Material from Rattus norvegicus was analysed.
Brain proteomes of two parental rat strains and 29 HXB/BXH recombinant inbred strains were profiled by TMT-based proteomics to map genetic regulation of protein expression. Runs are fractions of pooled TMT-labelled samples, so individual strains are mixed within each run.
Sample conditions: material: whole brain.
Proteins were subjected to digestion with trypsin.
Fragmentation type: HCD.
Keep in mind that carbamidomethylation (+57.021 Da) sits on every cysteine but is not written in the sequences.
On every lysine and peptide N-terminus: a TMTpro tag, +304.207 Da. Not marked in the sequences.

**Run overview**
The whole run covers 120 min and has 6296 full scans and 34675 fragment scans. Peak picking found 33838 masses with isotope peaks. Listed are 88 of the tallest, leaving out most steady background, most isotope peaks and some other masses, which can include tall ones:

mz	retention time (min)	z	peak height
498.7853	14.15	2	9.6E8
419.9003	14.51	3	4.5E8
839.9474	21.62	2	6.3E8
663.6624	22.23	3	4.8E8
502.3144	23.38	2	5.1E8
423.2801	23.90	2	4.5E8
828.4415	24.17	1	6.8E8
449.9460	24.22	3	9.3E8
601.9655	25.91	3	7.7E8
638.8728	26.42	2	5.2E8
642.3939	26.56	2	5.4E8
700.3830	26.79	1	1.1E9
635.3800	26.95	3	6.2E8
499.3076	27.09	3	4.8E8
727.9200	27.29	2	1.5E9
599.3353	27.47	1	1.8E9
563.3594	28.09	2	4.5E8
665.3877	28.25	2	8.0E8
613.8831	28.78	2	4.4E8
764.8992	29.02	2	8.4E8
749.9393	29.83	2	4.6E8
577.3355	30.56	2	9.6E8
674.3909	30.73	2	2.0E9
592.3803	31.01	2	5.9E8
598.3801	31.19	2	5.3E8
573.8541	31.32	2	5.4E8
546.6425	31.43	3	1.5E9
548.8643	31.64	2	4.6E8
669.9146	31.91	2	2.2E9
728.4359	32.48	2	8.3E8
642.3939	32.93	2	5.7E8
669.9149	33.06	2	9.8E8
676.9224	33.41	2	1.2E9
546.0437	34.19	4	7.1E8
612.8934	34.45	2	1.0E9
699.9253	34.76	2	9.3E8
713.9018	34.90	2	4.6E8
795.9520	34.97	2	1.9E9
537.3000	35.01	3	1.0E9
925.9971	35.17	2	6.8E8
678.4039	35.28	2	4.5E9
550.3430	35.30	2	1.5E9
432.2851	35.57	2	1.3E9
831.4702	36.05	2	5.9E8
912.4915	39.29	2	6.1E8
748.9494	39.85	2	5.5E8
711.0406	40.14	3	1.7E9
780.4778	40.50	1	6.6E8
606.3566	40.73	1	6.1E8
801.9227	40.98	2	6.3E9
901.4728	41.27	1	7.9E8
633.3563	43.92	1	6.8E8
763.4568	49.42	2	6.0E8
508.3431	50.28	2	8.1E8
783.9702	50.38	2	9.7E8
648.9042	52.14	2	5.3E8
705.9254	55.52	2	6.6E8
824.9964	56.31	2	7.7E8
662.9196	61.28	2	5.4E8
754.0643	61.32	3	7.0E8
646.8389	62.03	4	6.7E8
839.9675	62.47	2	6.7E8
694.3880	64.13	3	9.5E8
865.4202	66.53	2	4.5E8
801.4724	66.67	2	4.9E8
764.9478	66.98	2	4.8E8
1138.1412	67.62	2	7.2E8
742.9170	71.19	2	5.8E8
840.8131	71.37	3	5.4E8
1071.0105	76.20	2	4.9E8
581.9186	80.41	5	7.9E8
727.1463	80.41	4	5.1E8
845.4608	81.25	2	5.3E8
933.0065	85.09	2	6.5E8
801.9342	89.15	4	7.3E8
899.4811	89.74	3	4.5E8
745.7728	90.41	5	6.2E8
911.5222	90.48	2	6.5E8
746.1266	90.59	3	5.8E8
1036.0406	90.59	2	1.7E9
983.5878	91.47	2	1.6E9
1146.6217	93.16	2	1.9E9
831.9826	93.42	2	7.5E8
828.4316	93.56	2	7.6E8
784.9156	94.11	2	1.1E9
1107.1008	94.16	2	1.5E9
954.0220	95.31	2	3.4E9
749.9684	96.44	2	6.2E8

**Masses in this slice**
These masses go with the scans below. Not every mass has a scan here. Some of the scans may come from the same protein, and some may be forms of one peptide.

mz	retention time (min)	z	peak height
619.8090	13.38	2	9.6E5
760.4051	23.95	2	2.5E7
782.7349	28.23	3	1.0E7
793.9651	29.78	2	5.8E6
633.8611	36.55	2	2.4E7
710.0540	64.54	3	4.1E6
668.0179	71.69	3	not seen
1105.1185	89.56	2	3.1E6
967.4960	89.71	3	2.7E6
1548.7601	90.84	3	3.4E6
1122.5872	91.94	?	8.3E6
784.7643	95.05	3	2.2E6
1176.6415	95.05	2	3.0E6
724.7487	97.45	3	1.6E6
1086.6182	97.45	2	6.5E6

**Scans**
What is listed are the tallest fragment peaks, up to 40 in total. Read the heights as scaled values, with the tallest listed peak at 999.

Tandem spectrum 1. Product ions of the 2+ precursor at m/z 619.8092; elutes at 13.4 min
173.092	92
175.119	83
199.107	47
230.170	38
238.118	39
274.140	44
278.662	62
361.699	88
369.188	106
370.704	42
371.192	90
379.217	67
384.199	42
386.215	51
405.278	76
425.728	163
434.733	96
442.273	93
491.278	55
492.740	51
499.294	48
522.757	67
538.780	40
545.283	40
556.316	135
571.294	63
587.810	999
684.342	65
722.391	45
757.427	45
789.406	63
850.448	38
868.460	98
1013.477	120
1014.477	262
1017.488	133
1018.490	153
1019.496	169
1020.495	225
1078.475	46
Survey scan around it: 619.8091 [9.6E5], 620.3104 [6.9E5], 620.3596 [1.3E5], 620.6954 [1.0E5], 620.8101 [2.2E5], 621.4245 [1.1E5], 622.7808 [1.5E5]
Matches: {"GESM[+15.9949]QPNR": "90%"}
From: Eukaryotic translation initiation factor 3 subunit G (Eif3g, Q5RK09)
Assignments:
173.092	92	?
175.119	83	y1
199.107	47	?
230.170	38	?
238.118	39	?
274.140	44	?
278.662	62	?
361.699	88	?
369.188	106	y3-NH3
370.704	42	?
371.192	90	?
379.217	67	?
384.199	42	?
386.215	51	y3
405.278	76	?
425.728	163	?
434.733	96	?
442.273	93	?
491.278	55	b2
492.740	51	?
499.294	48	?
522.757	67	?
538.780	40	?
545.283	40	?
556.316	135	?
571.294	63	?
587.810	999	precursor-CH4SO^2
684.342	65	y6-CH4SO
722.391	45	?
757.427	45	?
789.406	63	b5-CH4SO
850.448	38	?
868.460	98	?
1013.477	120	?
1014.477	262	?
1017.488	133	?
1018.490	153	?
1019.496	169	?
1020.495	225	?
1078.475	46	?

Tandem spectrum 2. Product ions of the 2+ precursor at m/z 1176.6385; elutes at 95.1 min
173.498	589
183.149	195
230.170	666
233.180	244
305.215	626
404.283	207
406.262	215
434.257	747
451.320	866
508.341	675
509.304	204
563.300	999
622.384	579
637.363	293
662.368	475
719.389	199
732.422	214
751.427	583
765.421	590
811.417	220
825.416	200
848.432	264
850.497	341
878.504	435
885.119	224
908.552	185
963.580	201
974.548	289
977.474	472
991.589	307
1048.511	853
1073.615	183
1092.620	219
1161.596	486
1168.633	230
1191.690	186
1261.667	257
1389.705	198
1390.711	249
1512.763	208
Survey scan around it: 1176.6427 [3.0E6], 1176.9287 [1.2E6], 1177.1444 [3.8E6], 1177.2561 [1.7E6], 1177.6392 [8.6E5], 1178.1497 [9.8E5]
Matches: {"EEVGEEAIVELVENGK": "99%"}
From: Myosin-9 (Myh9, Q62812)
Assignments:
173.498	589	?
183.149	195	?
230.170	666	?
233.180	244	?
305.215	626	tag ion
404.283	207	?
406.262	215	a1
434.257	747	b1
451.320	866	y1
508.341	675	y2
509.304	204	?
563.300	999	b2
622.384	579	y3
637.363	293	?
662.368	475	b3
719.389	199	b4
732.422	214	?
751.427	583	y4
765.421	590	?
811.417	220	?
825.416	200	?
848.432	264	b5
850.497	341	y5
878.504	435	?
885.119	224	?
908.552	185	?
963.580	201	y6
974.548	289	?
977.474	472	b6
991.589	307	?
1048.511	853	b7
1073.615	183	?
1092.620	219	y7
1161.596	486	b8
1168.633	230	?
1191.690	186	y8
1261.667	257	?
1389.705	198	b10
1390.711	249	b10 iso1
1512.763	208	?

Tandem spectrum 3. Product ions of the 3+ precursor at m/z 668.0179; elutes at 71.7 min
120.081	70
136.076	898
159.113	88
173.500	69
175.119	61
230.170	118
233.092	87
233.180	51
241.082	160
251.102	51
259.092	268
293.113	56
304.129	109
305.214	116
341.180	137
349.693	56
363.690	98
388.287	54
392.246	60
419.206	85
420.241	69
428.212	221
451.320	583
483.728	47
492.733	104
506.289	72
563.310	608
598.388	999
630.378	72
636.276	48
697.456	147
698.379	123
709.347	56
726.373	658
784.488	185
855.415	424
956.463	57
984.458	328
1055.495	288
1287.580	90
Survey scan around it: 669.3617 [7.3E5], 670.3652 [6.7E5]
Matches: {"SNGYEEAYSVFK": "99%"}
From: Platelet-activating factor acetylhydrolase IB subunit alpha (Pafah1b1, P63004)
Assignments:
120.081	70	imm. F
136.076	898	imm. Y
159.113	88	?
173.500	69	?
175.119	61	?
230.170	118	?
233.092	87	internal YS-H2O
233.180	51	?
241.082	160	internal EE-H2O
251.102	51	internal YS
259.092	268	internal EE
293.113	56	internal YE
304.129	109	?
305.214	116	tag ion
341.180	137	?
349.693	56	?
363.690	98	?
388.287	54	?
392.246	60	b1
419.206	85	?
420.241	69	?
428.212	221	?
451.320	583	y1
483.728	47	?
492.733	104	?
506.289	72	b2
563.310	608	b3
598.388	999	y2
630.378	72	?
636.276	48	?
697.456	147	y3
698.379	123	a4
709.347	56	b4-NH3
726.373	658	b4
784.488	185	y4
855.415	424	b5
956.463	57	a6
984.458	328	b6
1055.495	288	b7
1287.580	90	b9-H2O

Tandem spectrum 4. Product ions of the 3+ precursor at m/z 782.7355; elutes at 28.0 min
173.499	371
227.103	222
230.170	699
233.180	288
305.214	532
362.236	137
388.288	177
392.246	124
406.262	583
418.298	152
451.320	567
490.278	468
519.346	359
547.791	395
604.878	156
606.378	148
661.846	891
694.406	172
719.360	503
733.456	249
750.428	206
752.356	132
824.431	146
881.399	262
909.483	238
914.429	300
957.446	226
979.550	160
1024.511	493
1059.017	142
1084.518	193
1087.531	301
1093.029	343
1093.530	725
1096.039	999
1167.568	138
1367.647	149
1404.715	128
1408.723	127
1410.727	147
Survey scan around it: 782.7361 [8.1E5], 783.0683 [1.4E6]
Matches: {"TLSTSDDVEDRENEK": "99%"}
From: Exocyst complex component 4 (Exoc4, Q62824)
Assignments:
173.499	371	?
227.103	222	?
230.170	699	?
233.180	288	?
305.214	532	tag ion
362.236	137	?
388.288	177	?
392.246	124	?
406.262	583	b1
418.298	152	?
451.320	567	y1
490.278	468	y5^2
519.346	359	b2
547.791	395	y6^2
604.878	156	?
606.378	148	b3
661.846	891	y8^2
694.406	172	y3
719.360	503	y9^2
733.456	249	?
750.428	206	?
752.356	132	?
824.431	146	?
881.399	262	?
909.483	238	b6
914.429	300	y13^2
957.446	226	?
979.550	160	y5
1024.511	493	b7
1059.017	142	?
1084.518	193	?
1087.531	301	?
1093.029	343	?
1093.530	725	?
1096.039	999	?
1167.568	138	?
1367.647	149	b10
1404.715	128	?
1408.723	127	?
1410.727	147	?

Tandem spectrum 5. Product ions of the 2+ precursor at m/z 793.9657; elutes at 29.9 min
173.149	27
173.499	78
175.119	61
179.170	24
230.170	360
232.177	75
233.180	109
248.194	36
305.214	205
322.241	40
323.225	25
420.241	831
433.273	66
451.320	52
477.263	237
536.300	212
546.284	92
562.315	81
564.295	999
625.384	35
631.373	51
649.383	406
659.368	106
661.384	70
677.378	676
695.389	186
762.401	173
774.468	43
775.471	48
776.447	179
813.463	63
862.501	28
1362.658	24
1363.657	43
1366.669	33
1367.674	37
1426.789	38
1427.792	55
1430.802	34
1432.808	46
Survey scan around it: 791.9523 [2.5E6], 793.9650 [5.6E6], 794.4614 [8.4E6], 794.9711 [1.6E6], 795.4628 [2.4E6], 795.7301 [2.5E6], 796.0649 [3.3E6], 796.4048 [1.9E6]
Matches: {"QEVISTSSK": "90%"}
From: Small ribosomal subunit protein RACK1 (Rack1, P63245)
Assignments:
173.149	27	?
173.499	78	?
175.119	61	?
179.170	24	?
230.170	360	?
232.177	75	?
233.180	109	?
248.194	36	?
305.214	205	tag ion
322.241	40	?
323.225	25	?
420.241	831	?
433.273	66	b1
451.320	52	y1
477.263	237	?
536.300	212	?
546.284	92	?
562.315	81	b2
564.295	999	?
625.384	35	y3
631.373	51	?
649.383	406	?
659.368	106	?
661.384	70	b3
677.378	676	?
695.389	186	?
762.401	173	?
774.468	43	b4
775.471	48	?
776.447	179	?
813.463	63	y5
862.501	28	?
1362.658	24	?
1363.657	43	?
1366.669	33	?
1367.674	37	?
1426.789	38	?
1427.792	55	?
1430.802	34	?
1432.808	46	?

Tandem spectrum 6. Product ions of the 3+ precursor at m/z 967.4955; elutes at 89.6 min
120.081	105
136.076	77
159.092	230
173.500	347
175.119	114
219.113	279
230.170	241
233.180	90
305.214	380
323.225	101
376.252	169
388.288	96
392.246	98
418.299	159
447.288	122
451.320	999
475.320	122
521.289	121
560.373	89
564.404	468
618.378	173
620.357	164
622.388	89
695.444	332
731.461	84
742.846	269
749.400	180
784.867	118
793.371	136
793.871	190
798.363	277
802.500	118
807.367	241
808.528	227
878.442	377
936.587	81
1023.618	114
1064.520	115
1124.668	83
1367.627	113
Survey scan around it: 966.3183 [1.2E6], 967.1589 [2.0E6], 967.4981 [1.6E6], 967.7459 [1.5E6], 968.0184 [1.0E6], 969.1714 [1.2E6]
Matches: {"SEVEEWSDM[+15.9949]YTVTSQLMLK": "90%"}
From: Cell adhesion molecule 1 (Cadm1, Q6AYP5)
Assignments:
120.081	105	?
136.076	77	imm. Y
159.092	230	imm. W
173.500	347	?
175.119	114	?
219.113	279	?
230.170	241	?
233.180	90	?
305.214	380	tag ion
323.225	101	?
376.252	169	?
388.288	96	?
392.246	98	b1
418.299	159	?
447.288	122	?
451.320	999	y1
475.320	122	?
521.289	121	b2
560.373	89	?
564.404	468	y2
618.378	173	?
620.357	164	b3
622.388	89	?
695.444	332	y3
731.461	84	?
742.846	269	?
749.400	180	b4
784.867	118	?
793.371	136	?
793.871	190	?
798.363	277	?
802.500	118	?
807.367	241	?
808.528	227	y4
878.442	377	b5
936.587	81	y5
1023.618	114	y6
1064.520	115	b6
1124.668	83	y7
1367.627	113	?

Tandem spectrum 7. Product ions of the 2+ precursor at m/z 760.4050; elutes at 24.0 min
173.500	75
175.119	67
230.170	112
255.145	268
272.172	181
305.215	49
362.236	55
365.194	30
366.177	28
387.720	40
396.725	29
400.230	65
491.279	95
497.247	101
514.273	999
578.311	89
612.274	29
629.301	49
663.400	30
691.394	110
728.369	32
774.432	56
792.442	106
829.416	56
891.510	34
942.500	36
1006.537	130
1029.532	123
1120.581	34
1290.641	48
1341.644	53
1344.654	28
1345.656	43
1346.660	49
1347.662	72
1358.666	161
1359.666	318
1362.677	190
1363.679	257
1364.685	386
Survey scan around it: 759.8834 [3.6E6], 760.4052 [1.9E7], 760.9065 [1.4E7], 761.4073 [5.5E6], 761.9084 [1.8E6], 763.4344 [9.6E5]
Matches: {"GESLTVDNQPR": "99%"}
From: Exocyst complex component 4 (Exoc4, Q62824)
Assignments:
173.500	75	?
175.119	67	y1
230.170	112	?
255.145	268	y2-NH3
272.172	181	y2
305.215	49	tag ion
362.236	55	b1
365.194	30	?
366.177	28	?
387.720	40	?
396.725	29	?
400.230	65	y3
491.279	95	b2
497.247	101	y4-NH3
514.273	999	y4
578.311	89	b3
612.274	29	y5-NH3
629.301	49	y5
663.400	30	a4
691.394	110	b4
728.369	32	y6
774.432	56	b5-H2O
792.442	106	b5
829.416	56	y7
891.510	34	b6
942.500	36	y8
1006.537	130	b7
1029.532	123	y9
1120.581	34	b8
1290.641	48	?
1341.644	53	?
1344.654	28	?
1345.656	43	?
1346.660	49	?
1347.662	72	?
1358.666	161	?
1359.666	318	?
1362.677	190	?
1363.679	257	?
1364.685	386	?

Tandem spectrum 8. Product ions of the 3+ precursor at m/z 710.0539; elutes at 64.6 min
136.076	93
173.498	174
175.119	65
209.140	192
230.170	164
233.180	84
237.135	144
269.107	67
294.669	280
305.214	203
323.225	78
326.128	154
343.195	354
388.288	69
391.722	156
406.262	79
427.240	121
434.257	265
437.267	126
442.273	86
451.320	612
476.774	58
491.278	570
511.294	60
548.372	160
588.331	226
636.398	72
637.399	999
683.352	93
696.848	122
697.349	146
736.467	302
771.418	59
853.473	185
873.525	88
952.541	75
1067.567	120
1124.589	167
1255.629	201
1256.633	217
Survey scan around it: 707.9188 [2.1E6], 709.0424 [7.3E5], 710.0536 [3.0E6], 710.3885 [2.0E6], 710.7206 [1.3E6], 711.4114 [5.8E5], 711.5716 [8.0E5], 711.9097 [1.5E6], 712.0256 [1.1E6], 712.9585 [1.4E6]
Matches: {"EGPPPAVDGMHVWK": "99%"}
From: Prenylcysteine oxidase 1 (Pcyox1, Q99ML5)
Assignments:
136.076	93	?
173.498	174	?
175.119	65	?
209.140	192	internal HV-CO
230.170	164	?
233.180	84	?
237.135	144	internal HV
269.107	67	internal MH
294.669	280	?
305.214	203	tag ion
323.225	78	?
326.128	154	internal GMH
343.195	354	?
388.288	69	?
391.722	156	?
406.262	79	a1
427.240	121	?
434.257	265	b1
437.267	126	y4^2
442.273	86	?
451.320	612	y1
476.774	58	?
491.278	570	b2
511.294	60	?
548.372	160	?
588.331	226	b3
636.398	72	?
637.399	999	y2
683.352	93	?
696.848	122	b11^2
697.349	146	b11^2 iso1
736.467	302	y3
771.418	59	?
853.473	185	b6
873.525	88	y4
952.541	75	b7
1067.567	120	b8
1124.589	167	b9
1255.629	201	b10
1256.633	217	b10 iso1

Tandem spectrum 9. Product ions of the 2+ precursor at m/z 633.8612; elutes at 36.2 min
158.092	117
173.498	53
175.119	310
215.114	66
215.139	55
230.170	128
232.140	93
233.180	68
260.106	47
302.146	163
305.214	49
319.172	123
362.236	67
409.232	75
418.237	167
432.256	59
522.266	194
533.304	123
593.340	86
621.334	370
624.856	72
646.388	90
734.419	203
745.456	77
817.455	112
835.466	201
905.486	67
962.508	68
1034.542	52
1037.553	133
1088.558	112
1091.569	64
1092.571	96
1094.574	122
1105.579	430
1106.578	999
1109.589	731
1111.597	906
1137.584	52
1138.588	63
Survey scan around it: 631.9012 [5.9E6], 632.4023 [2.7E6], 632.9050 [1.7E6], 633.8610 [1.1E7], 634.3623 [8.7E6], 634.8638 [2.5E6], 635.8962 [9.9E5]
Matches: {"GCVITISGR": "99%"}
From: Cytosolic acyl coenzyme A thioester hydrolase (Acot7, Q64559)
Assignments:
158.092	117	y1-NH3
173.498	53	?
175.119	310	y1
215.114	66	y2-NH3
215.139	55	?
230.170	128	?
232.140	93	y2
233.180	68	?
260.106	47	?
302.146	163	y3-NH3
305.214	49	tag ion
319.172	123	y3
362.236	67	b1
409.232	75	?
418.237	167	?
432.256	59	y4
522.266	194	b2
533.304	123	y5
593.340	86	a3
621.334	370	b3
624.856	72	precursor-H2O^2
646.388	90	y6
734.419	203	b4
745.456	77	y7
817.455	112	b5-H2O
835.466	201	b5
905.486	67	y8
962.508	68	?
1034.542	52	?
1037.553	133	?
1088.558	112	?
1091.569	64	?
1092.571	96	?
1094.574	122	?
1105.579	430	?
1106.578	999	?
1109.589	731	?
1111.597	906	?
1137.584	52	?
1138.588	63	?

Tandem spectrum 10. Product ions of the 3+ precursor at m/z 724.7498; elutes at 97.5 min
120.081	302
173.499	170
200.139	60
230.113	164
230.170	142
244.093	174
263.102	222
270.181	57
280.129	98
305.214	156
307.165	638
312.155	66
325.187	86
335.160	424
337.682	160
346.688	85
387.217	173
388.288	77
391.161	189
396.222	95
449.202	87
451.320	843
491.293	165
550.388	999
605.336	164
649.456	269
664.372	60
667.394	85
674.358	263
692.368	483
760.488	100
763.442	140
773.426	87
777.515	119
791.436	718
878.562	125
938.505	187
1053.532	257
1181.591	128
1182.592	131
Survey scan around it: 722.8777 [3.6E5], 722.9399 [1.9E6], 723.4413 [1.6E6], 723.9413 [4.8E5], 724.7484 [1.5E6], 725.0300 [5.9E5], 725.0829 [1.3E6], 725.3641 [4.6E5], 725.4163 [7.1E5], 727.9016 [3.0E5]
Matches: {"WNSVFDQLTQVVK": "99%"}
From: mitogen-activated protein kinase kinase (Map2k4, A0ABK0L269)
Assignments:
120.081	302	imm. F
173.499	170	?
200.139	60	?
230.113	164	internal TQ
230.170	142	?
244.093	174	internal DQ
263.102	222	internal FD
270.181	57	?
280.129	98	?
305.214	156	tag ion
307.165	638	?
312.155	66	?
325.187	86	?
335.160	424	?
337.682	160	?
346.688	85	?
387.217	173	?
388.288	77	?
391.161	189	internal FDQ
396.222	95	?
449.202	87	internal SVFD
451.320	843	y1
491.293	165	b1
550.388	999	y2
605.336	164	b2
649.456	269	y3
664.372	60	a3
667.394	85	?
674.358	263	b3-H2O
692.368	483	b3
760.488	100	y4-NH3
763.442	140	a4
773.426	87	b4-H2O
777.515	119	y4
791.436	718	b4
878.562	125	y5
938.505	187	b5
1053.532	257	b6
1181.591	128	b7
1182.592	131	b7 iso1

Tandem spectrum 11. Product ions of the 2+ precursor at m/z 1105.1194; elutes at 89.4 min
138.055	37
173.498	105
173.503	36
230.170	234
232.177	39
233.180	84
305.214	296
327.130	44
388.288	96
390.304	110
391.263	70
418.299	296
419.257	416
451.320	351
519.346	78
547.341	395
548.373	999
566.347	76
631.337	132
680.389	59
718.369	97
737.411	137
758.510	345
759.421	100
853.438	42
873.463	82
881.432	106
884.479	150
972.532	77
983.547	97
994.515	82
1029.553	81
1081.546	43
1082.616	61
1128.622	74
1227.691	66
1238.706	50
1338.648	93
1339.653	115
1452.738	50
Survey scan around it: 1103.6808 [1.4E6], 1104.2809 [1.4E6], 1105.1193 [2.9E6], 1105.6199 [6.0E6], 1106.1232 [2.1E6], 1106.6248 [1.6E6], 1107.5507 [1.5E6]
Matches: {"NPDSYLSAGEIPLPK": "99%"}
From: Protein GPR107 (Gpr107, D3ZWZ9)
Assignments:
138.055	37	?
173.498	105	?
173.503	36	?
230.170	234	?
232.177	39	?
233.180	84	?
305.214	296	tag ion
327.130	44	?
388.288	96	?
390.304	110	?
391.263	70	a1
418.299	296	?
419.257	416	b1
451.320	351	y1
519.346	78	?
547.341	395	?
548.373	999	y2
566.347	76	?
631.337	132	b3
680.389	59	?
718.369	97	b4
737.411	137	?
758.510	345	y4
759.421	100	?
853.438	42	a5
873.463	82	?
881.432	106	b5
884.479	150	?
972.532	77	?
983.547	97	?
994.515	82	b6
1029.553	81	?
1081.546	43	b7
1082.616	61	?
1128.622	74	?
1227.691	66	?
1238.706	50	?
1338.648	93	b10
1339.653	115	b10 iso1
1452.738	50	?

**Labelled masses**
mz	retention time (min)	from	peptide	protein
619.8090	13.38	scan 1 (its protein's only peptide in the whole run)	GESM[+15.9949]QPNR	Eif3g (rests on one peptide)
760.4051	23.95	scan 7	GESLTVDNQPR	Exoc4
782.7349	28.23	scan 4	TLSTSDDVEDRENEK	Exoc4
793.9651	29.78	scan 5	QEVISTSSK	Rack1
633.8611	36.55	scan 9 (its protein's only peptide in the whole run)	GCVITISGR	Acot7 (rests on one peptide)
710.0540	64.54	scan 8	EGPPPAVDGMHVWK	Pcyox1
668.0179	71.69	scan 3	SNGYEEAYSVFK	Pafah1b1
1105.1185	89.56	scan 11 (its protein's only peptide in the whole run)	NPDSYLSAGEIPLPK	Gpr107 (rests on one peptide)
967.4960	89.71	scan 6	SEVEEWSDM[+15.9949]YTVTSQLMLK	Cadm1
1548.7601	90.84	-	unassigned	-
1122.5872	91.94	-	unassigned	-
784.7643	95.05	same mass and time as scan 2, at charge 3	EEVGEEAIVELVENGK	Myh9
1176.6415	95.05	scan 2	EEVGEEAIVELVENGK	Myh9
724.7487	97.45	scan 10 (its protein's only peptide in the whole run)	WNSVFDQLTQVVK	Map2k4 (rests on one peptide)
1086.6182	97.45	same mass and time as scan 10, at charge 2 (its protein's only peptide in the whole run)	WNSVFDQLTQVVK	Map2k4 (rests on one peptide)

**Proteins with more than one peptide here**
- Scans 4 and 7: 2 peptides of Exocyst complex component 4 (Exoc4, Q62824). These scans cover residues 30-44 and 327-337 of its 975 residues.